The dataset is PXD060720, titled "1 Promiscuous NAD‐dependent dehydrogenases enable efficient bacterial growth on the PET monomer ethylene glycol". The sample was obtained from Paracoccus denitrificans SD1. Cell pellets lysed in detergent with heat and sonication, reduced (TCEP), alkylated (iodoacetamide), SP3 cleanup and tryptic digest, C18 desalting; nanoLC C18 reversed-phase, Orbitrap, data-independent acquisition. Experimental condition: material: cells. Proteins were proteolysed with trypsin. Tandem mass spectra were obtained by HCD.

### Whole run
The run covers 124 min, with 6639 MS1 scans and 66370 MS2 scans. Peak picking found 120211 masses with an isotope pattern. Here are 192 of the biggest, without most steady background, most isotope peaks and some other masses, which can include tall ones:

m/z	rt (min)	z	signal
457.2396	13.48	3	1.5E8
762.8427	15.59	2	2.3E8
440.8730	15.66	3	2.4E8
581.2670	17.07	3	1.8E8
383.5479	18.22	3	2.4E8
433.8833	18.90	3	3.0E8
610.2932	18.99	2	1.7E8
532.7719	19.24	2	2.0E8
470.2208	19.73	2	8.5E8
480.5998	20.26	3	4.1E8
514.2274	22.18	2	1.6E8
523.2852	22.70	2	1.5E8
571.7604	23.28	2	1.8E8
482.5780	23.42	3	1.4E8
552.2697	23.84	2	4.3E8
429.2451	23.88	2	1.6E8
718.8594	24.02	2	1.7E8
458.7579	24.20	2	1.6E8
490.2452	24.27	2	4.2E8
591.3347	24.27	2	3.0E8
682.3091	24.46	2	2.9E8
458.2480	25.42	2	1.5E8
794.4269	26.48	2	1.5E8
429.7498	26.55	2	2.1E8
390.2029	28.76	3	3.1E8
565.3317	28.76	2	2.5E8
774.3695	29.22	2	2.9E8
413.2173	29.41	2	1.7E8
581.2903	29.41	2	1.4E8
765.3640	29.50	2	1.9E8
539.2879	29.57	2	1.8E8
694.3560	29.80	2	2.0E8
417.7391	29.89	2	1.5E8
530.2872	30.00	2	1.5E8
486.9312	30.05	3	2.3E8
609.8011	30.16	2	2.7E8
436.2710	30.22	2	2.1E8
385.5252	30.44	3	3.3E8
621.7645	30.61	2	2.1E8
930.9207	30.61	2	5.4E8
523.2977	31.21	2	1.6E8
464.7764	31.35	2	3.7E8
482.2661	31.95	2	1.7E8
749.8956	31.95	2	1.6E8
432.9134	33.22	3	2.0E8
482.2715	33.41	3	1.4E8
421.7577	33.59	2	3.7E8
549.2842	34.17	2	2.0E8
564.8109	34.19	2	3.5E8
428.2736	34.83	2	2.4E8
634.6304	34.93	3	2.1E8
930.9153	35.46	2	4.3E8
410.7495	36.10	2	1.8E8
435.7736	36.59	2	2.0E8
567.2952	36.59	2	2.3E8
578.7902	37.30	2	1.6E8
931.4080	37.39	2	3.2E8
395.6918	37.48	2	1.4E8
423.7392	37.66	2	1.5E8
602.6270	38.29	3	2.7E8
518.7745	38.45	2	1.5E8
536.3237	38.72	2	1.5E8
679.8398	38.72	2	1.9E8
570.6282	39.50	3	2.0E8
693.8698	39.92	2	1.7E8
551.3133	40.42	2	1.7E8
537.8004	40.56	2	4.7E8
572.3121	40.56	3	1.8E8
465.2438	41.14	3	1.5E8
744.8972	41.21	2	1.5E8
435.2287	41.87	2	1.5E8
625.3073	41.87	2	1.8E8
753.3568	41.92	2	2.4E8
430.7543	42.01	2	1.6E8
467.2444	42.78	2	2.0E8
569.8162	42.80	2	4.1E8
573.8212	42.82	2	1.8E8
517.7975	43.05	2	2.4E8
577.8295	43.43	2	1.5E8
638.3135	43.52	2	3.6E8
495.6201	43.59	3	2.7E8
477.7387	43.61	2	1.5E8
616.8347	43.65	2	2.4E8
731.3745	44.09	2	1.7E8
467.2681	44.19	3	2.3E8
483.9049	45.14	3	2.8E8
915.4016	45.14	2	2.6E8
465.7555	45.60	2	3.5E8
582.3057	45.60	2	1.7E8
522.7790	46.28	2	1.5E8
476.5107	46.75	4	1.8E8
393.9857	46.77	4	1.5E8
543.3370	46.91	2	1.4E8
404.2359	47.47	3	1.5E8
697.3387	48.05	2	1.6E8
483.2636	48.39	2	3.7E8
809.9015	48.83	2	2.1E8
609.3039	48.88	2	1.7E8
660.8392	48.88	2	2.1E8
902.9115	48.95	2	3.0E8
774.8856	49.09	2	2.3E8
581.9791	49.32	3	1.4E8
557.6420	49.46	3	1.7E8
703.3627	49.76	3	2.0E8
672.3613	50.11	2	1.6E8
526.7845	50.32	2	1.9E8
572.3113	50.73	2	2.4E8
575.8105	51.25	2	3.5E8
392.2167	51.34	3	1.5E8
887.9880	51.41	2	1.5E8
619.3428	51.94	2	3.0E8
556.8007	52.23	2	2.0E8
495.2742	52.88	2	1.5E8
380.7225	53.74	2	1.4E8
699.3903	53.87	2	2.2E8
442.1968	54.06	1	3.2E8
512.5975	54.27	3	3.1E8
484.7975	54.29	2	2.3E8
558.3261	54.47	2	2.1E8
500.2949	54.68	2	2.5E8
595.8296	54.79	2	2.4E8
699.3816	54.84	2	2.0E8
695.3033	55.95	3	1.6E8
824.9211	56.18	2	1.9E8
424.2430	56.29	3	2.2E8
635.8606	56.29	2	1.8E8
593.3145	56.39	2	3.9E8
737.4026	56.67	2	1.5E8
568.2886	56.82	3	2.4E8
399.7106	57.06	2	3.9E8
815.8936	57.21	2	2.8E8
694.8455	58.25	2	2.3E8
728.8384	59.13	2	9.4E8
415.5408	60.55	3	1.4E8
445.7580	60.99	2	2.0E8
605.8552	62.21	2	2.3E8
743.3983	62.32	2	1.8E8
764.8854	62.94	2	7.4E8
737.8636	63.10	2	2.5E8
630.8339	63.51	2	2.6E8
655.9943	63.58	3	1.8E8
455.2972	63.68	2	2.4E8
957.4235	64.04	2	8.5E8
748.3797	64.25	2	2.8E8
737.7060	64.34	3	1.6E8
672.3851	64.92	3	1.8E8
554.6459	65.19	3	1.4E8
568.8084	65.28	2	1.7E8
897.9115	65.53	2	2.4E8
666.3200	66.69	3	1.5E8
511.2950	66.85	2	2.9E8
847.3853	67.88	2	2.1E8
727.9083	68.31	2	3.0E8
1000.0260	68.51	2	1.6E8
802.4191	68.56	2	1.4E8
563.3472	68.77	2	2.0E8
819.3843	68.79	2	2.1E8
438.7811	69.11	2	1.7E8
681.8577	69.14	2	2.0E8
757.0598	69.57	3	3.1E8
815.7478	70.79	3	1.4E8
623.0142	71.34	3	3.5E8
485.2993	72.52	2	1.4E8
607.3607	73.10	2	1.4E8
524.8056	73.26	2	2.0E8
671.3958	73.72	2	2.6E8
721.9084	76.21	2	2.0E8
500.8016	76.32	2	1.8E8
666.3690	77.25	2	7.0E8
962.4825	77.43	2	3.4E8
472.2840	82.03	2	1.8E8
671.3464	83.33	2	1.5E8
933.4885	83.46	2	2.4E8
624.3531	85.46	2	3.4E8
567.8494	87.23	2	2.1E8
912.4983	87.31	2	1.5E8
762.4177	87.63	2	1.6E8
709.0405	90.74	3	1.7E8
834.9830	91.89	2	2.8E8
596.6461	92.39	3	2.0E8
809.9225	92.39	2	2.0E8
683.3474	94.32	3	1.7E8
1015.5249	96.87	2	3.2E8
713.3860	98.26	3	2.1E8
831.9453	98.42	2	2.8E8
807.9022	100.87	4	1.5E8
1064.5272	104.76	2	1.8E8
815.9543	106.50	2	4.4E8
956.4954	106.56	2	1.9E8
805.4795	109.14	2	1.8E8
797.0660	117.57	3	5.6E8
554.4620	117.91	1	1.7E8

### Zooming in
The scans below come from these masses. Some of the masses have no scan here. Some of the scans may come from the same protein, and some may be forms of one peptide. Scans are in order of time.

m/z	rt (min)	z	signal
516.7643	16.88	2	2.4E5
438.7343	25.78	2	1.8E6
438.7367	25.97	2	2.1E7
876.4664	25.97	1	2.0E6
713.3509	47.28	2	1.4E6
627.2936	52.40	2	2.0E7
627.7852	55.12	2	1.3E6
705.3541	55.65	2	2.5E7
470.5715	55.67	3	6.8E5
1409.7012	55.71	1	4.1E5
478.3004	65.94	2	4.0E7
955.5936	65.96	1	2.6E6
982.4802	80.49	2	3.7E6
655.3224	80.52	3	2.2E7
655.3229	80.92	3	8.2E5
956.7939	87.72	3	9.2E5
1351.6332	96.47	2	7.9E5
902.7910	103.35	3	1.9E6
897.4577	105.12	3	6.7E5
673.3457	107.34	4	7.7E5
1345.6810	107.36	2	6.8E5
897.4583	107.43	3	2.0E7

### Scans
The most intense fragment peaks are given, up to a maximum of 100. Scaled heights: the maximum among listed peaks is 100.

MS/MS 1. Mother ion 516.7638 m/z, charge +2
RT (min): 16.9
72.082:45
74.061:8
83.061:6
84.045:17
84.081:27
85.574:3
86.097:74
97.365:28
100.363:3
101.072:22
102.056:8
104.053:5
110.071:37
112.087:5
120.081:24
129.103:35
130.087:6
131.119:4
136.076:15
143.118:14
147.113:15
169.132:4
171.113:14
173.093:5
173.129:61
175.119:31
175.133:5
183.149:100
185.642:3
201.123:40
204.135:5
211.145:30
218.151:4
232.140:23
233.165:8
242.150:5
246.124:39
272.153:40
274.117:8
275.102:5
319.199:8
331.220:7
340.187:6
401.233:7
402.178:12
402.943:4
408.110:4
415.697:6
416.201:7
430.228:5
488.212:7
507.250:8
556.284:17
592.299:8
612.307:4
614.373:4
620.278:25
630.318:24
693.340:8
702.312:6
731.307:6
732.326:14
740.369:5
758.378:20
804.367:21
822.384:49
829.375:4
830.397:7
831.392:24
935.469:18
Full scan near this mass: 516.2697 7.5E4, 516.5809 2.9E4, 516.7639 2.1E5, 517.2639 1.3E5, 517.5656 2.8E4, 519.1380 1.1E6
Suggested sequence: PIETGTDTAK
Posterior probability: 0.99
Protein: Aconitate hydratase (Pden_4301, A1BA21)
Ion assignments: 74.061 is imm T; 84.045 is imm E-18; 84.081 is imm K-17; 86.097 is imm L/I; 102.056 is imm E; 129.103 is y(1)-18; 130.087 is y(1)-17; 147.113 is y(1); 183.149 is a(2); 201.123 is y(2)-17; 211.145 is b(2); 218.151 is y(2); 319.199 is y(3); 340.187 is b(3); 592.299 is y(6); 693.340 is y(7); 804.367 is y(8)-18; 822.384 is y(8); 935.469 is y(9)

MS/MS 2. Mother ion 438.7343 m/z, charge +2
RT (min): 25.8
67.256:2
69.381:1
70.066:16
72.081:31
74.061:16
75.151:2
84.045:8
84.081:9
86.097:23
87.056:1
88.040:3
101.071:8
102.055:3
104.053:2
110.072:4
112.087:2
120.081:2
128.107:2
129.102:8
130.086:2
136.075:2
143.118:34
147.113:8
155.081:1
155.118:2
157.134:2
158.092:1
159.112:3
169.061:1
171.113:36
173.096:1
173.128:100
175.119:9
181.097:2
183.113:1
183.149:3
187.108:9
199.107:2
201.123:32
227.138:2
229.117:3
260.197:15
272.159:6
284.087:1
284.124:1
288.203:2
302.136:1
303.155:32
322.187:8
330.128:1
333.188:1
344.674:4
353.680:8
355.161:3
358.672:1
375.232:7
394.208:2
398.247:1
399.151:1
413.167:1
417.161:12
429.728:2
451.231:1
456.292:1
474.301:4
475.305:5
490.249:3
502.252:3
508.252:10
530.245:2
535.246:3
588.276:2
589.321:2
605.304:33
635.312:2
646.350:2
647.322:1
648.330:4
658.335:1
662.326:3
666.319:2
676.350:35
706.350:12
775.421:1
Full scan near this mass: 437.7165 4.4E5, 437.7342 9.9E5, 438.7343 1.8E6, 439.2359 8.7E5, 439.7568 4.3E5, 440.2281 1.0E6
Suggested sequence: TVSVDDIK
Posterior probability: 0.90
Protein: Aconitate hydratase (Pden_4301, A1BA21)
Ion assignments: 72.081 is imm V; 74.061 is a(1); 84.081 is imm K-17; 86.097 is imm L/I; 88.040 is imm D; 129.102 is y(1)-18; 130.086 is y(1)-17; 147.113 is y(1); 159.112 is int(VS-28); 173.128 is a(2); 183.113 is b(2)-18; 187.108 is int(VS); 201.123 is b(2); 229.117 is int(DI); 260.197 is y(2); 284.124 is int(SVD-18); 302.136 is int(SVD); 330.128 is int(VDD); 417.161 is int(SVDD); 429.728 is parent-18(2+); 490.249 is y(4); 502.252 is b(5); 589.321 is y(5); 658.335 is y(6)-18; 676.350 is y(6); 775.421 is y(7)
Likely also present: AVTPGEFR (2+), giving 171.113 is b(2); 175.119 is y(1); 272.159 is b(3); 322.187 is y(2); 451.231 is y(3); 508.252 is y(4); 605.304 is y(5); 706.350 is y(6)

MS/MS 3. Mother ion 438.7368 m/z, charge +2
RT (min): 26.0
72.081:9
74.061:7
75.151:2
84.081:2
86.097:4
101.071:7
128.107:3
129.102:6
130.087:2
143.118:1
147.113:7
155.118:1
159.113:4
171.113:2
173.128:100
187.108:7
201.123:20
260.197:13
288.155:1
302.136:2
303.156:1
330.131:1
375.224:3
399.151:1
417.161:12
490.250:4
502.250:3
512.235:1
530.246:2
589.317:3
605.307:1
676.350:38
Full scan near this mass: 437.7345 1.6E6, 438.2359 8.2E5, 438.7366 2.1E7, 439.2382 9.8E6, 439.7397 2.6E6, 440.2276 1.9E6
The same precursor as scan 2 and at about the same time. Recurring here: that scan's b(2), b(5), y(1), y(2), y(4), y(5) and y(6).
Suggested sequence: TVSVDDIK
Posterior probability: 0.99
Protein: Aconitate hydratase (Pden_4301, A1BA21)
Ion assignments: 72.081 is imm V; 74.061 is a(1); 84.081 is imm K-17; 86.097 is imm L/I; 129.102 is y(1)-18; 130.087 is y(1)-17; 147.113 is y(1); 159.113 is int(VS-28); 173.128 is a(2); 187.108 is int(VS); 201.123 is b(2); 260.197 is y(2); 288.155 is b(3); 302.136 is int(SVD); 330.131 is int(VDD); 375.224 is y(3); 417.161 is int(SVDD); 490.250 is y(4); 502.250 is b(5); 589.317 is y(5); 676.350 is y(6)

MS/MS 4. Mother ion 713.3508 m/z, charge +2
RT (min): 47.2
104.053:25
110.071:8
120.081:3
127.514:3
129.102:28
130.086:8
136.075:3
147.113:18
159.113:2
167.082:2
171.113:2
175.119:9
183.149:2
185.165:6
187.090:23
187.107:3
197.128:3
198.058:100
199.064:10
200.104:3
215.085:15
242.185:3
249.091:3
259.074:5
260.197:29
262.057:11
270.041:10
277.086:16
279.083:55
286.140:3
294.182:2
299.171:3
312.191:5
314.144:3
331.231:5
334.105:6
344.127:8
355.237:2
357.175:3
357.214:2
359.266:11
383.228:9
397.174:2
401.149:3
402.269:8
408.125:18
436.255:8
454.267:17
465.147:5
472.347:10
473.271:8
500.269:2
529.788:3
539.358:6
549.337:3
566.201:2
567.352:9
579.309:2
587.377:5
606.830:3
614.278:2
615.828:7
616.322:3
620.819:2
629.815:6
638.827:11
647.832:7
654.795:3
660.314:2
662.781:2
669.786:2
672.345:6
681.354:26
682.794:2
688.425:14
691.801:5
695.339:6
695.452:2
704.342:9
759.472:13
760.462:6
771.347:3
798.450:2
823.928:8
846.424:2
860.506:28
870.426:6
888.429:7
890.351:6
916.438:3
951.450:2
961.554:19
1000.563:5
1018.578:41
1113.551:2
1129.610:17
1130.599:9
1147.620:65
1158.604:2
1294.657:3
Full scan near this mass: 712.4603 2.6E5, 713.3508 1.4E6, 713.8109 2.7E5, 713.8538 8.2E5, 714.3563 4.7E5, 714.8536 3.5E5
Suggested sequence: MM(+15.99)EGTTATDLVLK
Posterior probability: 0.98
Protein: Aconitate hydratase (Pden_4301, A1BA21)
Ion assignments: 104.053 is imm M; 129.102 is y(1)-18; 130.086 is y(1)-17; 147.113 is y(1); 215.085 is b(2)-64; 242.185 is y(2)-18; 249.091 is int(M(+15.99)E-28); 259.074 is int(M(+15.99)E-18); 260.197 is y(2); 277.086 is int(M(+15.99)E); 279.083 is b(2); 334.105 is int(M(+15.99)EG); 344.127 is b(3)-64; 359.266 is y(3); 401.149 is b(4)-64; 408.125 is b(3); 465.147 is b(4); 472.347 is y(4); 566.201 is b(5); 587.377 is y(5); 615.828 is y(12)-64(2+); 638.827 is y(12)-18(2+); 647.832 is y(12)(2+); 681.354 is parent-64(2+); 688.425 is y(6); 704.342 is parent-18(2+); 860.506 is y(8); 890.351 is b(9)-64; 961.554 is y(9); 1000.563 is y(10)-18; 1018.578 is y(10); 1129.610 is y(11)-18; 1130.599 is y(11)-17; 1147.620 is y(11); 1294.657 is y(12)

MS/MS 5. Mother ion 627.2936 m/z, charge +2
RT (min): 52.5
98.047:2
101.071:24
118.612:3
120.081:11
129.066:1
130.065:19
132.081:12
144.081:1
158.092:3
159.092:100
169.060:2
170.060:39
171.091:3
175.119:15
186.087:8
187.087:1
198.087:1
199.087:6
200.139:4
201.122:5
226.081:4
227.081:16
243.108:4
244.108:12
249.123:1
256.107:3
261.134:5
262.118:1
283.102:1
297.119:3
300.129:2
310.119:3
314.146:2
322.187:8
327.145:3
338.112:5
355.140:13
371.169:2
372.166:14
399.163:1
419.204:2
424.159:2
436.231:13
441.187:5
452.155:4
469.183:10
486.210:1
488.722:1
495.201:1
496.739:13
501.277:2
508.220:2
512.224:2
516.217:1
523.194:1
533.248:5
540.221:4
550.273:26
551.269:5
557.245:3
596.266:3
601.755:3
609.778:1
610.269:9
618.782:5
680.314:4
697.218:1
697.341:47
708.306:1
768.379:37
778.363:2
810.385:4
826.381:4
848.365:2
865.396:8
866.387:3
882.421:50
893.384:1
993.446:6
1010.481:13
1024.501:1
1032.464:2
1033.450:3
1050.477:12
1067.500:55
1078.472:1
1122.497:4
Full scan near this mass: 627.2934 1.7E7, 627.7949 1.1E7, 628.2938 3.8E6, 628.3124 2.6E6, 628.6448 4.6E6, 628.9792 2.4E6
Suggested sequence: WGQNAFNNFR
Posterior probability: 0.99
Protein: Aconitate hydratase (Pden_4301, A1BA21)
Ion assignments: 101.071 is imm Q; 120.081 is imm F; 158.092 is y(1)-17; 159.092 is imm W; 175.119 is y(1); 186.087 is int(GQ); 243.108 is int(QN); 244.108 is b(2); 262.118 is int(FN); 300.129 is int(GQN); 314.146 is int(QNA); 322.187 is y(2); 355.140 is b(3)-17; 371.169 is int(GQNA); 372.166 is b(3); 419.204 is y(3)-17; 436.231 is y(3); 469.183 is b(4)-17; 486.210 is b(4); 533.248 is y(4)-17; 540.221 is b(5)-17; 550.273 is y(4); 557.245 is b(5); 618.782 is parent-17(2+); 680.314 is y(5)-17; 697.341 is y(5); 768.379 is y(6); 865.396 is y(7)-17; 882.421 is y(7); 993.446 is y(8)-17; 1010.481 is y(8); 1050.477 is y(9)-17; 1067.500 is y(9)

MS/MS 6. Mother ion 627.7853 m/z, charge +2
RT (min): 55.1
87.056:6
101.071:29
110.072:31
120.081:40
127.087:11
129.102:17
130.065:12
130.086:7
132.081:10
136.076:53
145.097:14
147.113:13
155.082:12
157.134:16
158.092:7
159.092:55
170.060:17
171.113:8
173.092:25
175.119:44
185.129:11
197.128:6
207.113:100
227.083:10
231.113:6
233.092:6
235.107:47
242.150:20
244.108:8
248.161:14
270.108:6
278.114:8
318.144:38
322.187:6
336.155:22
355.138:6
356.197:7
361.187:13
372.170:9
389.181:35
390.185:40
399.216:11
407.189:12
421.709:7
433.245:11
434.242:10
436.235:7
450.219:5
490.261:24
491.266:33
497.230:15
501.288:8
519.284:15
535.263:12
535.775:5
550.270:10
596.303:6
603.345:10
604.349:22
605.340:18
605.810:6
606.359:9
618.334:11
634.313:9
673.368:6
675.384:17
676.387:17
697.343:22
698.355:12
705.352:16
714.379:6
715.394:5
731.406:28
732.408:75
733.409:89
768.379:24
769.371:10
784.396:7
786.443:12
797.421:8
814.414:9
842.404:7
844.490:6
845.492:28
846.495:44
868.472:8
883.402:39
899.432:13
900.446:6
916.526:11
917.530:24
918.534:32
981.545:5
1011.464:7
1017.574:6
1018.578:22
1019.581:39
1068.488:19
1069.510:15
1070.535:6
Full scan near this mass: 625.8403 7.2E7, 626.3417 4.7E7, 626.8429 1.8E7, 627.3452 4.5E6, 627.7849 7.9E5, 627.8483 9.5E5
Compared with scan 5, the neutral mass is about 0.98 Da heavier. The peaks in common include that scan's b(2), b(3), y(1), y(2), y(3), y(4), y(5) and y(6). Moved by the same mass: scan 5's y(7) to 883.402, y(8) to 1011.464, y(9) to 1068.488.
Suggested sequence: WGQN(+0.98)AFNNFR
Posterior probability: 0.99
Protein: Aconitate hydratase (Pden_4301, A1BA21)
Ion assignments: 87.056 is imm N; 101.071 is imm Q; 120.081 is imm F; 158.092 is y(1)-17; 159.092 is imm W; 175.119 is y(1); 244.108 is b(2); 322.187 is y(2); 355.138 is b(3)-17; 372.170 is b(3); 436.235 is y(3); 550.270 is y(4); 697.343 is y(5); 768.379 is y(6); 883.402 is y(7); 1011.464 is y(8); 1068.488 is y(9)

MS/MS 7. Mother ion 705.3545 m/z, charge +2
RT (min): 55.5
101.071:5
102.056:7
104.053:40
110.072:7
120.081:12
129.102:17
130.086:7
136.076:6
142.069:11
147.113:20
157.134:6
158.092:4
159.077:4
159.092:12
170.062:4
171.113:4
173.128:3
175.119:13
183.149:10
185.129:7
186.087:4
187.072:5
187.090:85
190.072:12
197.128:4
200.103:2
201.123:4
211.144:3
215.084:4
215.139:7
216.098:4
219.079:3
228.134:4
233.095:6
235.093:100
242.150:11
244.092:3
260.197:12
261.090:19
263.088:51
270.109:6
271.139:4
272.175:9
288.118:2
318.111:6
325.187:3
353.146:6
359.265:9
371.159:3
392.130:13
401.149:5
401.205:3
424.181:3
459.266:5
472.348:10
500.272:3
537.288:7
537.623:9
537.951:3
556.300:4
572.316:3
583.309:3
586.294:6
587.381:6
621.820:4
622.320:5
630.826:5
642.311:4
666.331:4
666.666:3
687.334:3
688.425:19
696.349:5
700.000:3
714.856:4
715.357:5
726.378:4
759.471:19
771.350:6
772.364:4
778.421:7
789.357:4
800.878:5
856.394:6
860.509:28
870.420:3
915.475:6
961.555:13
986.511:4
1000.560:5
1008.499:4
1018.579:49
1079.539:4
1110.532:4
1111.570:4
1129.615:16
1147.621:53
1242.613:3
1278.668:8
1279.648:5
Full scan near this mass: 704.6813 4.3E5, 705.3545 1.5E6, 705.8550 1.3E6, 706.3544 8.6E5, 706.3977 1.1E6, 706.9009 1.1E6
Relative to scan 4, the neutral mass is about 15.99 Da lighter. The peaks in common include that scan's y(3), y(4), y(5), y(6), y(8), y(9), y(10) and y(11). Moved by the same mass: scan 4's b(2) to 263.088, b(3) to 392.130, y(12) to 1278.668.
Suggested sequence: MMEGTTATDLVLK
Posterior probability: 0.99
Protein: Aconitate hydratase (Pden_4301, A1BA21)
Ion assignments: 102.056 is imm E; 104.053 is imm M; 129.102 is y(1)-18; 130.086 is y(1)-17; 147.113 is y(1); 159.077 is int(GT); 187.072 is int(EG); 233.095 is int(ME-28); 235.093 is a(2); 260.197 is y(2); 261.090 is int(ME); 263.088 is b(2); 270.109 is int(EGT-18); 288.118 is int(EGT); 318.111 is int(MEG); 359.265 is y(3); 392.130 is b(3); 401.205 is int(ATDL); 472.348 is y(4); 587.381 is y(5); 630.826 is y(12)-18(2+); 688.425 is y(6); 696.349 is parent-18(2+); 860.509 is y(8); 961.555 is y(9); 1000.560 is y(10)-18; 1018.579 is y(10); 1129.615 is y(11)-18; 1147.621 is y(11); 1278.668 is y(12)

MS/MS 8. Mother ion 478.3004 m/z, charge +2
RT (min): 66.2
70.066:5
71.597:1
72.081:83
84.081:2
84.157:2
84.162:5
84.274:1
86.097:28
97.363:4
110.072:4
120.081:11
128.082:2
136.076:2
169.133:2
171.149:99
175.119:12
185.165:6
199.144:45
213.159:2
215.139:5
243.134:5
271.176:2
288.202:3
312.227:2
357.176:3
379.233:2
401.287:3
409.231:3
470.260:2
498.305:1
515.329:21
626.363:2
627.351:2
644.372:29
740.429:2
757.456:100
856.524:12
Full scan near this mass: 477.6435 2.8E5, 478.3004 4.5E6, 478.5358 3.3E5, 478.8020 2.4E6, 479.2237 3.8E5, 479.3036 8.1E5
Suggested sequence: VVLENLLR
Posterior probability: 0.99
Protein: Aconitate hydratase (Pden_4301, A1BA21)
Ion assignments: 72.081 is imm V; 86.097 is imm L/I; 171.149 is a(2); 175.119 is y(1); 185.165 is int(VL-28); 199.144 is b(2); 213.159 is int(VL); 215.139 is int(LE-28); 243.134 is int(LE); 271.176 is y(2)-17; 288.202 is y(2); 312.227 is b(3); 357.176 is int(LEN); 379.233 is y(6)(2+); 401.287 is y(3); 470.260 is int(LENL); 498.305 is y(4)-17; 515.329 is y(4); 626.363 is y(5)-18; 627.351 is y(5)-17; 644.372 is y(5); 740.429 is y(6)-17; 757.456 is y(6); 856.524 is y(7)

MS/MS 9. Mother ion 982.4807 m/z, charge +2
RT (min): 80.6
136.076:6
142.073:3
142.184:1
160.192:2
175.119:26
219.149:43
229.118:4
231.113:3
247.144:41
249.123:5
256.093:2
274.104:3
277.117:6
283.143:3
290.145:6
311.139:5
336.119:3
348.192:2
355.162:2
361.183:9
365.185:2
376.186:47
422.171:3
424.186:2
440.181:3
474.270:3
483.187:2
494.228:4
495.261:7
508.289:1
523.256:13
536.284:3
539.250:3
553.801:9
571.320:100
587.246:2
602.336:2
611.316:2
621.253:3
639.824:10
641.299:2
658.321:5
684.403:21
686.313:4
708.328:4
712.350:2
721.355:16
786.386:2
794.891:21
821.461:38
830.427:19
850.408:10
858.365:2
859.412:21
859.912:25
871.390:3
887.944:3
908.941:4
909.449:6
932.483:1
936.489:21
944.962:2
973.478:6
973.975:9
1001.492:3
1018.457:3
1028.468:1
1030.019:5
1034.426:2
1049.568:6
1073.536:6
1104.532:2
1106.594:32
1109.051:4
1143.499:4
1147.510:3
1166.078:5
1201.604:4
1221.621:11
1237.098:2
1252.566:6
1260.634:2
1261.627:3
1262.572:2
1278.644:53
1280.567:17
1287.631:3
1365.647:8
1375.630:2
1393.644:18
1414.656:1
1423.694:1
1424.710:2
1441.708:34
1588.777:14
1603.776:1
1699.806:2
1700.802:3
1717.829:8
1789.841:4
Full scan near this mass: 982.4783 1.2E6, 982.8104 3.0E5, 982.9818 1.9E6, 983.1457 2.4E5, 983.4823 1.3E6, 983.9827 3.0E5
Suggested sequence: FVEFYGDGLDHLPLADR
Posterior probability: 0.99
Protein: Aconitate hydratase (Pden_4301, A1BA21)
Ion assignments: 136.076 is imm Y; 175.119 is y(1); 219.149 is a(2); 229.118 is int(VE); 247.144 is b(2); 249.123 is int(EF-28); 277.117 is int(EF); 283.143 is int(FY-28); 290.145 is y(2); 311.139 is int(FY); 336.119 is int(YGD); 348.192 is a(3); 361.183 is y(3); 376.186 is b(3); 422.171 is int(EFY-18); 440.181 is int(EFY); 474.270 is y(4); 483.187 is int(FYGD); 495.261 is a(4); 523.256 is b(4); 539.250 is int(VEFY); 553.801 is y(10)(2+); 571.320 is y(5); 611.316 is y(11)(2+); 639.824 is y(12)(2+); 658.321 is a(5); 684.403 is y(6); 686.313 is b(5); 712.350 is y(13)-18(2+); 721.355 is y(13)(2+); 794.891 is y(14)(2+); 821.461 is y(7); 850.408 is y(15)-18(2+); 858.365 is b(7); 859.412 is y(15)(2+); 859.912 is y(15)(2+) iso1; 908.941 is y(16)(2+); 909.449 is y(16)(2+) iso1; 936.489 is y(8); 973.478 is parent-18(2+); 973.975 is parent-17(2+); 1028.468 is b(9); 1049.568 is y(9); 1106.594 is y(10); 1143.499 is b(10); 1221.621 is y(11); 1252.566 is a(11); 1260.634 is y(12)-18; 1261.627 is y(12)-17; 1278.644 is y(12); 1280.567 is b(11); 1365.647 is a(12); 1375.630 is b(12)-18; 1393.644 is b(12); 1423.694 is y(13)-18; 1441.708 is y(13); 1588.777 is y(14); 1603.776 is b(14); 1699.806 is y(15)-18; 1700.802 is y(15)-17; 1717.829 is y(15); 1789.841 is b(16)

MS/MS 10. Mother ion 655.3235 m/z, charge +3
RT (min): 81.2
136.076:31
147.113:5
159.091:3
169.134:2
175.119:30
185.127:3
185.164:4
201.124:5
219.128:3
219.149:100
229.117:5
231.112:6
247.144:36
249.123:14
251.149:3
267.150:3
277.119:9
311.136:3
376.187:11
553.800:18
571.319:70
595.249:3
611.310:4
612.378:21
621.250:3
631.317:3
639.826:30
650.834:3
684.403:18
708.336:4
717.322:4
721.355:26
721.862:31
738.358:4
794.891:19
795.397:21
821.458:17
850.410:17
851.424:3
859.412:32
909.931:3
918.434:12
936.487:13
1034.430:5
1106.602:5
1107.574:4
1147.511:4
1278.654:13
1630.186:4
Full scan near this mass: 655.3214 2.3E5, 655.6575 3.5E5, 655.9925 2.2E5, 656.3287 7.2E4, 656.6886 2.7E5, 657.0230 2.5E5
Same neutral mass as scan 9, in a different charge state. Shared peaks include that scan's y(10), y(10)(2+), y(11)(2+), y(12), y(12)(2+), y(13)(2+), y(14)(2+) and y(15)(2+).
Suggested sequence: FVEFYGDGLDHLPLADR
Posterior probability: 0.99
Protein: Aconitate hydratase (Pden_4301, A1BA21)
Ion assignments: 136.076 is imm Y; 175.119 is y(1); 185.127 is int(LA); 201.124 is int(VE-28); 219.149 is a(2); 229.117 is int(VE); 247.144 is b(2); 249.123 is int(EF-28); 251.149 is int(HL); 277.119 is int(EF); 311.136 is int(FY); 376.187 is b(3); 553.800 is y(10)(2+); 571.319 is y(5); 611.310 is y(11)(2+); 631.317 is y(12)-17(2+); 639.826 is y(12)(2+); 684.403 is y(6); 721.355 is y(13)(2+); 721.862 is y(13)(2+) iso1; 794.891 is y(14)(2+); 795.397 is y(14)(2+) iso1; 821.458 is y(7); 850.410 is y(15)-18(2+); 859.412 is y(15)(2+); 936.487 is y(8); 1106.602 is y(10); 1278.654 is y(12)

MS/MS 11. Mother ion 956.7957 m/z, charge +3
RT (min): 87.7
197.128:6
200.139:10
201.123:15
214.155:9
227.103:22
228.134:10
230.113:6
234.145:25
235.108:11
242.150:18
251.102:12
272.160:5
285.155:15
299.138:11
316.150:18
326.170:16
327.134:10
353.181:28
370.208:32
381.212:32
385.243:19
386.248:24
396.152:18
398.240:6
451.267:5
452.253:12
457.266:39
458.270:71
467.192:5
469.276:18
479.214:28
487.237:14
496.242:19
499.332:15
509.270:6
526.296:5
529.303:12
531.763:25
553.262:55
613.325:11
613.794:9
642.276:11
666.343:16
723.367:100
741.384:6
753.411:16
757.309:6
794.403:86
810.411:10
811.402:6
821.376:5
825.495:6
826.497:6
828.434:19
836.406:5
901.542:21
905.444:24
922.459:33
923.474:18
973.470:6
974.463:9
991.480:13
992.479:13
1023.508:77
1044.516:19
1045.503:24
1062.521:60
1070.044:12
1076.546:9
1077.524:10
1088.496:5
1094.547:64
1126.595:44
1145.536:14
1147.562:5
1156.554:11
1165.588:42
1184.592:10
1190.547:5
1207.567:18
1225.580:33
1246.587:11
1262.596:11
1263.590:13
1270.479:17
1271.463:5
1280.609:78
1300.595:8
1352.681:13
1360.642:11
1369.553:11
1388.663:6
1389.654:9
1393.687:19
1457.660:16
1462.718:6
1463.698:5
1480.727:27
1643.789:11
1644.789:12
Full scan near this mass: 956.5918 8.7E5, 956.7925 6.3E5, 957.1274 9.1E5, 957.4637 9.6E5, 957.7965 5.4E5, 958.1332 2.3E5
Suggested sequence: QLQVGSQSYAYYSIDAATQAGLGDFSK
Posterior probability: 0.99
Protein: Aconitate hydratase (Pden_4301, A1BA21)
Ion assignments: 200.139 is int(QV-28); 201.123 is int(SI); 214.155 is a(2); 228.134 is int(QV); 230.113 is int(TQ); 234.145 is y(2); 235.108 is int(YA); 242.150 is b(2); 251.102 is int(SY); 285.155 is int(QVG); 299.138 is int(YY-28); 316.150 is int(SID); 327.134 is int(YY); 353.181 is b(3)-17; 370.208 is b(3); 381.212 is y(3); 398.240 is int(LQVG); 451.267 is b(4)-18; 452.253 is b(4)-17; 469.276 is b(4); 479.214 is y(4)-17; 496.242 is y(4); 509.270 is b(5)-17; 526.296 is b(5); 553.262 is y(5); 613.325 is b(6); 666.343 is y(6); 723.367 is y(7); 741.384 is b(7); 794.403 is y(8); 810.411 is b(8)-18; 811.402 is b(8)-17; 905.444 is y(9)-17; 922.459 is y(9); 973.470 is b(9)-18; 974.463 is b(9)-17; 991.480 is b(9); 992.479 is b(9) iso1; 1023.508 is y(10); 1044.516 is b(10)-18; 1045.503 is b(10)-17; 1062.521 is b(10); 1076.546 is y(11)-18; 1077.524 is y(11)-17; 1094.547 is y(11); 1147.562 is y(12)-18; 1165.588 is y(12); 1207.567 is b(11)-18; 1225.580 is b(11); 1262.596 is y(13)-18; 1263.590 is y(13)-17; 1280.609 is y(13); 1360.642 is a(12); 1388.663 is b(12); 1393.687 is y(14); 1457.660 is b(13)-18; 1462.718 is y(15)-18; 1463.698 is y(15)-17; 1480.727 is y(15); 1643.789 is y(16); 1644.789 is y(16) iso1

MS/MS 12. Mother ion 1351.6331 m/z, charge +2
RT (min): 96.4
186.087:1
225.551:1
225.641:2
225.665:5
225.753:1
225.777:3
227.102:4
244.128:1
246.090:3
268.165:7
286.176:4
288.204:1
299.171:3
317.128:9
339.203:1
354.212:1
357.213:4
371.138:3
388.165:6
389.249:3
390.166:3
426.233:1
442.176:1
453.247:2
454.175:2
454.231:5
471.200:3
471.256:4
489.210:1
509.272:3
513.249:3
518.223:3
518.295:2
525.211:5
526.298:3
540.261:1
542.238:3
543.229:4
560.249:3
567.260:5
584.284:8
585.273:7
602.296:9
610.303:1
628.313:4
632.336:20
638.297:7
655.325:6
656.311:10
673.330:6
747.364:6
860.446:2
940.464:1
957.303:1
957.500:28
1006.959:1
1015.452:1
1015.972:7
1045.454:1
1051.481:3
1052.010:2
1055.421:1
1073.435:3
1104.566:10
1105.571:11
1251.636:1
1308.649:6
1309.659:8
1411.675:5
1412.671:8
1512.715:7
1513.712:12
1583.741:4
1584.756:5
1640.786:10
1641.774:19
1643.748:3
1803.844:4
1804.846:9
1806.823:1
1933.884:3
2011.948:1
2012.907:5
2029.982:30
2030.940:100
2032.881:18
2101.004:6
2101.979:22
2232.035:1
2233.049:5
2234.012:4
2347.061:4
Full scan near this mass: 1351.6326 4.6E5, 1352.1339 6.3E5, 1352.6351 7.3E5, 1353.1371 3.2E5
Suggested sequence: ATIANMAPEYGATCGFFPIDNETLR
Posterior probability: 0.90
Protein: Aconitate hydratase (Pden_4301, A1BA21)
Ion assignments: 268.165 is b(3)-18; 286.176 is b(3); 288.204 is y(2); 299.171 is int(IAN); 317.128 is int(ANM); 339.203 is b(4)-18; 357.213 is b(4); 388.165 is int(ANMA); 389.249 is y(3); 390.166 is int(PEY); 453.247 is b(5)-18; 454.231 is b(5)-17; 471.256 is b(5); 518.223 is int(PEYGA); 518.295 is y(4); 584.284 is b(6)-18; 585.273 is b(6)-17; 602.296 is b(6); 632.336 is y(5); 655.325 is b(7)-18; 656.311 is b(7)-17; 673.330 is b(7); 747.364 is y(6); 860.446 is y(7); 940.464 is y(8)-17; 957.500 is y(8); 1006.959 is y(18)-17(2+); 1045.454 is b(10)-17; 1104.566 is y(9); 1105.571 is y(9) iso1; 1251.636 is y(10); 1308.649 is y(11); 1309.659 is y(11) iso1; 1411.675 is y(12); 1412.671 is y(12) iso1; 1512.715 is y(13); 1513.712 is y(13) iso1; 1583.741 is y(14); 1584.756 is y(14) iso1; 1640.786 is y(15); 1803.844 is y(16); 2011.948 is y(18)-18; 2012.907 is y(18)-17; 2232.035 is y(20)

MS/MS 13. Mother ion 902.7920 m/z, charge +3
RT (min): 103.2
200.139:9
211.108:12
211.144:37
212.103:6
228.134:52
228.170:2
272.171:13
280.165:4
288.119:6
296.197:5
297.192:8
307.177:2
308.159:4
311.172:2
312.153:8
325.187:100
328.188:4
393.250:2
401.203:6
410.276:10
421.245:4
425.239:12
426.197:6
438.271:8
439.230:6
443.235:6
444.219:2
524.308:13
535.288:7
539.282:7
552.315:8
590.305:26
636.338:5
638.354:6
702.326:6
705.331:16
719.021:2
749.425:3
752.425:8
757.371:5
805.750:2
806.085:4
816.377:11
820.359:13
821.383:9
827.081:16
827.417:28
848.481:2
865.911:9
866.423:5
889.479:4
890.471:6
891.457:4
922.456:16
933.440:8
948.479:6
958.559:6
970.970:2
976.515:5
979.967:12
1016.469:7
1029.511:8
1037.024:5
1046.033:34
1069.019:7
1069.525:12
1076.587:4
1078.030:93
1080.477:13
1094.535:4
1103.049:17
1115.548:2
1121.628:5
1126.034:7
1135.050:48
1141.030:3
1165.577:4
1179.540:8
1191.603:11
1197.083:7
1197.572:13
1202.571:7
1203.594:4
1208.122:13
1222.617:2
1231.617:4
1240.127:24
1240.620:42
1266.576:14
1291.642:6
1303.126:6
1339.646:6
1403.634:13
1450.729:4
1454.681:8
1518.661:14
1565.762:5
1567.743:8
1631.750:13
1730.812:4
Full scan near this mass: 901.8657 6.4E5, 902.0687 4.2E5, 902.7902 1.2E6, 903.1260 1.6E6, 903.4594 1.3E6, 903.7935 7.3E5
Suggested sequence: INPLNPVDLVIDHSVM(+15.99)IDDFGNPR
Posterior probability: 0.99
Protein: Aconitate hydratase (Pden_4301, A1BA21)
Ion assignments: 200.139 is a(2); 211.108 is b(2)-17; 211.144 is int(PL); 212.103 is int(NP); 228.134 is b(2); 272.171 is y(2); 297.192 is a(3); 307.177 is b(3)-18; 308.159 is b(3)-17; 311.172 is int(NPV); 312.153 is int(PVD); 325.187 is b(3); 328.188 is int(VDL); 410.276 is a(4); 421.245 is b(4)-17; 425.239 is int(PVDL); 426.197 is int(NPVD); 438.271 is b(4); 439.230 is int(NPLN); 443.235 is y(4); 524.308 is int(PVDLV); 535.288 is b(5)-17; 552.315 is b(5); 590.305 is y(5); 636.338 is int(PLNPVD); 702.326 is y(12)(2+); 705.331 is y(6); 816.377 is y(14)(2+); 820.359 is y(7); 827.081 is y(22)(3+); 827.417 is y(22)(3+) iso1; 865.911 is y(15)(2+); 922.456 is y(16)(2+); 933.440 is y(8); 970.970 is y(17)-18(2+); 979.967 is y(17)(2+); 1029.511 is y(18)(2+); 1046.033 is y(19)-64(2+); 1069.019 is y(19)-18(2+); 1069.525 is y(19)-17(2+); 1078.030 is y(19)(2+); 1080.477 is y(9); 1103.049 is y(20)-64(2+); 1115.548 is y(10)-64; 1126.034 is y(20)-18(2+); 1135.050 is y(20)(2+); 1179.540 is y(10); 1191.603 is y(21)(2+); 1208.122 is y(22)-64(2+); 1231.617 is y(22)-17(2+); 1240.127 is y(22)(2+); 1240.620 is y(22)(2+) iso1; 1266.576 is y(11); 1339.646 is y(12)-64; 1403.634 is y(12); 1518.661 is y(13); 1567.743 is y(14)-64; 1631.750 is y(14); 1730.812 is y(15)

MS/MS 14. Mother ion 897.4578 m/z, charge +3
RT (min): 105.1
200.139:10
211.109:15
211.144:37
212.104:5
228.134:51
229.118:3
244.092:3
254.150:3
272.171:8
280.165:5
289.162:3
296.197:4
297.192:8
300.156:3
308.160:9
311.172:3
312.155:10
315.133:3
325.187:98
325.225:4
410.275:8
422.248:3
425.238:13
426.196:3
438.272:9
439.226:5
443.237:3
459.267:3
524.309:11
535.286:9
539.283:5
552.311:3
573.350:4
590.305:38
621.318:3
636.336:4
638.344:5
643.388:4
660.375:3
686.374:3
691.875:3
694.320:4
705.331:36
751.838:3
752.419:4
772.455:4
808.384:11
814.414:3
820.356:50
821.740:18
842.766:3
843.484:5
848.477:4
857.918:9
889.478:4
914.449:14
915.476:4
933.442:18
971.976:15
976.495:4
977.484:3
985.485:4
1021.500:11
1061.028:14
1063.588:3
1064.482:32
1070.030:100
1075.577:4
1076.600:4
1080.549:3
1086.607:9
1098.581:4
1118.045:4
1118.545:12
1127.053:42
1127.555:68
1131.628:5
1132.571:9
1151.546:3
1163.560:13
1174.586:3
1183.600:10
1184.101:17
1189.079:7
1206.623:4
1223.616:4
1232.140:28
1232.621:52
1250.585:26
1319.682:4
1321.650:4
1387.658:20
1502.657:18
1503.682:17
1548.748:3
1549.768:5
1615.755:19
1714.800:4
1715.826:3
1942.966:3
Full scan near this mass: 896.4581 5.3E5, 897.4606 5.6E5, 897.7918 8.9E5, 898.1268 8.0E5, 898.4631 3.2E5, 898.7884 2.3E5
Compared with scan 13, this peptide measures about 16.00 Da lighter. The peaks in common include scan 13's b(4), b(5), y(2), y(4), y(5), y(6), y(7) and y(8). Moved by the same mass, divided by the ion's charge: scan 13's y(9) to 1064.482, y(10) to 1163.560, y(11) to 1250.585, y(12) to 1387.658, y(12)(2+) to 694.320.
Suggested sequence: INPLNPVDLVIDHSVMIDDFGNPR
Posterior probability: 0.99
Protein: Aconitate hydratase (Pden_4301, A1BA21)
Ion assignments: 200.139 is a(2); 211.109 is b(2)-17; 211.144 is int(PL); 212.104 is int(NP); 228.134 is b(2); 229.118 is int(DL); 272.171 is y(2); 297.192 is a(3); 308.160 is b(3)-17; 311.172 is int(NPV); 312.155 is int(PVD); 325.187 is b(3); 410.275 is a(4); 425.238 is int(PVDL); 426.196 is int(NPVD); 438.272 is b(4); 443.237 is y(4); 524.309 is int(PVDLV); 535.286 is b(5)-17; 552.311 is b(5); 590.305 is y(5); 636.336 is int(PLNPVD); 694.320 is y(12)(2+); 705.331 is y(6); 751.838 is y(13)(2+); 808.384 is y(14)(2+); 820.356 is y(7); 857.918 is y(15)(2+); 914.449 is y(16)(2+); 933.442 is y(8); 971.976 is y(17)(2+); 1021.500 is y(18)(2+); 1061.028 is y(19)-18(2+); 1064.482 is y(9); 1070.030 is y(19)(2+); 1118.045 is y(20)-18(2+); 1118.545 is y(20)-17(2+); 1127.053 is y(20)(2+); 1127.555 is y(20)(2+) iso1; 1163.560 is y(10); 1174.586 is y(21)-18(2+); 1183.600 is y(21)(2+); 1184.101 is y(21)(2+) iso1; 1223.616 is y(22)-17(2+); 1232.140 is y(22)(2+); 1250.585 is y(11); 1387.658 is y(12); 1502.657 is y(13); 1615.755 is y(14); 1714.800 is y(15); 1942.966 is y(17)

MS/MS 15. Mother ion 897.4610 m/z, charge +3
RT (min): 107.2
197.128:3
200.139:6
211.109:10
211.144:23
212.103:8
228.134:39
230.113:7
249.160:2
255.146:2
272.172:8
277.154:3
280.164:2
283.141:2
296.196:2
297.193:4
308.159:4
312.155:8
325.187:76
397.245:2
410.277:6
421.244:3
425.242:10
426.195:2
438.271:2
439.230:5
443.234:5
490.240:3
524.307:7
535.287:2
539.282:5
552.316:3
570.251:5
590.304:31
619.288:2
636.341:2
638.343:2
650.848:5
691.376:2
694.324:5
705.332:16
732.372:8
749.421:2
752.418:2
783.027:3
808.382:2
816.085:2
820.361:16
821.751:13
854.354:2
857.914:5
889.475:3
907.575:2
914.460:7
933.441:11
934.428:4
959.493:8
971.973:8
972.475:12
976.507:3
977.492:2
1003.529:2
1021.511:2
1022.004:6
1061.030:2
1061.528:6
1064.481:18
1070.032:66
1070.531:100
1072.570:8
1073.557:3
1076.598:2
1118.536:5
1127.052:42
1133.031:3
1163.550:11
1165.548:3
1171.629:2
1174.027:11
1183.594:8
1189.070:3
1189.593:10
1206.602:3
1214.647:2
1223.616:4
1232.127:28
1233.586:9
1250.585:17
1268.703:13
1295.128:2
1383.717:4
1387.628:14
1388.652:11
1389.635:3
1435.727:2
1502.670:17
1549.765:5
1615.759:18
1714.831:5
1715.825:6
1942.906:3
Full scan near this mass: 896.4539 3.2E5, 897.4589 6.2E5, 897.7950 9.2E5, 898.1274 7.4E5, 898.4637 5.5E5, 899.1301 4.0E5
Same precursor as scan 14, but 2 min later. Shared peaks include that scan's y(15)(2+), y(16)(2+), y(17)(2+), y(18)(2+), y(19)(2+), y(20)(2+), y(21)(2+) and y(22)(2+).
Suggested sequence: INPLNPVDLVIDHSVMIDDFGNPR
Posterior probability: 0.99
Protein: Aconitate hydratase (Pden_4301, A1BA21)
Ion assignments: 197.128 is int(PV); 200.139 is a(2); 211.109 is b(2)-17; 211.144 is int(PL); 212.103 is int(NP); 228.134 is b(2); 255.146 is y(2)-17; 272.172 is y(2); 297.193 is a(3); 308.159 is b(3)-17; 312.155 is int(PVD); 325.187 is b(3); 410.277 is a(4); 421.244 is b(4)-17; 425.242 is int(PVDL); 438.271 is b(4); 439.230 is int(NPLN); 443.234 is y(4); 524.307 is int(PVDLV); 535.287 is b(5)-17; 552.316 is b(5); 590.304 is y(5); 694.324 is y(12)(2+); 705.332 is y(6); 808.382 is y(14)(2+); 820.361 is y(7); 821.751 is y(22)(3+); 857.914 is y(15)(2+); 914.460 is y(16)(2+); 933.441 is y(8); 971.973 is y(17)(2+); 972.475 is y(17)(2+) iso1; 1021.511 is y(18)(2+); 1061.030 is y(19)-18(2+); 1064.481 is y(9); 1070.032 is y(19)(2+); 1070.531 is y(19)(2+) iso1; 1118.536 is y(20)-17(2+); 1127.052 is y(20)(2+); 1163.550 is y(10); 1183.594 is y(21)(2+); 1223.616 is y(22)-17(2+); 1232.127 is y(22)(2+); 1250.585 is y(11); 1502.670 is y(13); 1615.759 is y(14); 1714.831 is y(15); 1715.825 is y(15) iso1

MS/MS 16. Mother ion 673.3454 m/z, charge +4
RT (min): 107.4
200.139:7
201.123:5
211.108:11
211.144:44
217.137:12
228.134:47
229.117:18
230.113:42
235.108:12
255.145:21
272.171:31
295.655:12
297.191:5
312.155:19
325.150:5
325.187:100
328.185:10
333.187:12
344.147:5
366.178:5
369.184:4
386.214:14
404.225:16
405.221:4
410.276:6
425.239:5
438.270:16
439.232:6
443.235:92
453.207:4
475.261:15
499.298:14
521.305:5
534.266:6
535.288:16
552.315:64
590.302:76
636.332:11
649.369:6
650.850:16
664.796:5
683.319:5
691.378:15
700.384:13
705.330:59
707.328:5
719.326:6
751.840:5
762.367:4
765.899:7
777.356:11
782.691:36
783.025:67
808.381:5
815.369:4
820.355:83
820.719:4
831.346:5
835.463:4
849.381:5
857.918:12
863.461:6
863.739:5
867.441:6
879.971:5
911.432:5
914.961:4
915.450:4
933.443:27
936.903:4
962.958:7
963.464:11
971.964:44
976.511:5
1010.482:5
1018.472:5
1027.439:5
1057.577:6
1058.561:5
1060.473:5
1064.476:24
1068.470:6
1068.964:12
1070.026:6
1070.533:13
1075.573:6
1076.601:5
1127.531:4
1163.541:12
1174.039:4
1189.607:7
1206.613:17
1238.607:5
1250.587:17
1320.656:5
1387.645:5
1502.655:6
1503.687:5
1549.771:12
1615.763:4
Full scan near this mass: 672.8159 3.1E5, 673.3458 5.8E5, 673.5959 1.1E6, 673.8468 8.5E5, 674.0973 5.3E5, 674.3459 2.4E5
The same neutral mass as scan 14, in a different charge state, but 2 min later. The peaks in common include that scan's y(12), y(13), y(13)(2+), y(14), y(14)(2+), y(15)(2+), y(17)(2+) and y(19)(2+).
Suggested sequence: INPLNPVDLVIDHSVMIDDFGNPR
Posterior probability: 0.99
Protein: Aconitate hydratase (Pden_4301, A1BA21)
Ion assignments: 200.139 is a(2); 201.123 is int(DL-28); 211.108 is b(2)-17; 211.144 is int(PL); 228.134 is b(2); 229.117 is int(DL); 255.145 is y(2)-17; 272.171 is y(2); 295.655 is y(5)(2+); 297.191 is a(3); 312.155 is int(PVD); 325.187 is b(3); 328.185 is int(VDL); 344.147 is int(IDD); 366.178 is int(IDH); 369.184 is y(3)-17; 386.214 is y(3); 410.276 is a(4); 425.239 is int(PVDL); 438.270 is b(4); 439.232 is int(NPLN); 443.235 is y(4); 453.207 is int(IDHS); 521.305 is int(PLNPV); 535.288 is b(5)-17; 552.315 is b(5); 590.302 is y(5); 636.332 is int(PLNPVD); 649.369 is b(6); 705.330 is y(6); 751.840 is y(13)(2+); 808.381 is y(14)(2+); 820.355 is y(7); 835.463 is a(8); 857.918 is y(15)(2+); 863.461 is b(8); 933.443 is y(8); 962.958 is y(17)-18(2+); 963.464 is y(17)-17(2+); 971.964 is y(17)(2+); 1064.476 is y(9); 1070.026 is y(19)(2+); 1070.533 is y(19)(2+) iso1; 1163.541 is y(10); 1250.587 is y(11); 1387.645 is y(12); 1502.655 is y(13); 1615.763 is y(14)

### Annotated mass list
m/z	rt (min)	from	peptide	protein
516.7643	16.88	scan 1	PIETGTDTAK	Aconitate hydratase (A1BA21)
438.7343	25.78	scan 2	TVSVDDIK	Aconitate hydratase (A1BA21)
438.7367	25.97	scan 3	TVSVDDIK	Aconitate hydratase (A1BA21)
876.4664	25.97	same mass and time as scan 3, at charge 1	TVSVDDIK	Aconitate hydratase (A1BA21)
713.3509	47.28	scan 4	MM(+15.99)EGTTATDLVLK	Aconitate hydratase (A1BA21)
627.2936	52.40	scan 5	WGQNAFNNFR	Aconitate hydratase (A1BA21)
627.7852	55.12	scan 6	WGQN(+0.98)AFNNFR	Aconitate hydratase (A1BA21)
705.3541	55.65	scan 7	MMEGTTATDLVLK	Aconitate hydratase (A1BA21)
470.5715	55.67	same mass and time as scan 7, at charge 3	MMEGTTATDLVLK	Aconitate hydratase (A1BA21)
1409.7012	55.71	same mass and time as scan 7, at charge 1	MMEGTTATDLVLK	Aconitate hydratase (A1BA21)
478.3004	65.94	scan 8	VVLENLLR	Aconitate hydratase (A1BA21)
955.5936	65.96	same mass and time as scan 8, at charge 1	VVLENLLR	Aconitate hydratase (A1BA21)
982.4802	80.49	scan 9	FVEFYGDGLDHLPLADR	Aconitate hydratase (A1BA21)
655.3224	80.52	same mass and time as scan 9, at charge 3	FVEFYGDGLDHLPLADR	Aconitate hydratase (A1BA21)
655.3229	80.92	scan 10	FVEFYGDGLDHLPLADR	Aconitate hydratase (A1BA21)
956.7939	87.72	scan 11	QLQVGSQSYAYYSIDAATQAGLGDFSK	Aconitate hydratase (A1BA21)
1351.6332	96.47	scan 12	ATIANMAPEYGATCGFFPIDNETLR	Aconitate hydratase (A1BA21)
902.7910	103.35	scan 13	INPLNPVDLVIDHSVM(+15.99)IDDFGNPR	Aconitate hydratase (A1BA21)
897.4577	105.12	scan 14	INPLNPVDLVIDHSVMIDDFGNPR	Aconitate hydratase (A1BA21)
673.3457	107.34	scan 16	INPLNPVDLVIDHSVMIDDFGNPR	Aconitate hydratase (A1BA21)
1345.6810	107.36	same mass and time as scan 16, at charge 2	INPLNPVDLVIDHSVMIDDFGNPR	Aconitate hydratase (A1BA21)
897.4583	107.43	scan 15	INPLNPVDLVIDHSVMIDDFGNPR	Aconitate hydratase (A1BA21)

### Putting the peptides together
- Scans 1, 2, 3, 4, 5, 6, 7, 8, 9, 10, 11, 12, 13, 14, 15 and 16: 9 peptides of Aconitate hydratase (Pden_4301, A1BA21). These scans cover residues 2-11, 15-41, 48-55, 62-69, 123-146, 168-177, 265-277 and 291-332 of its 919 residues.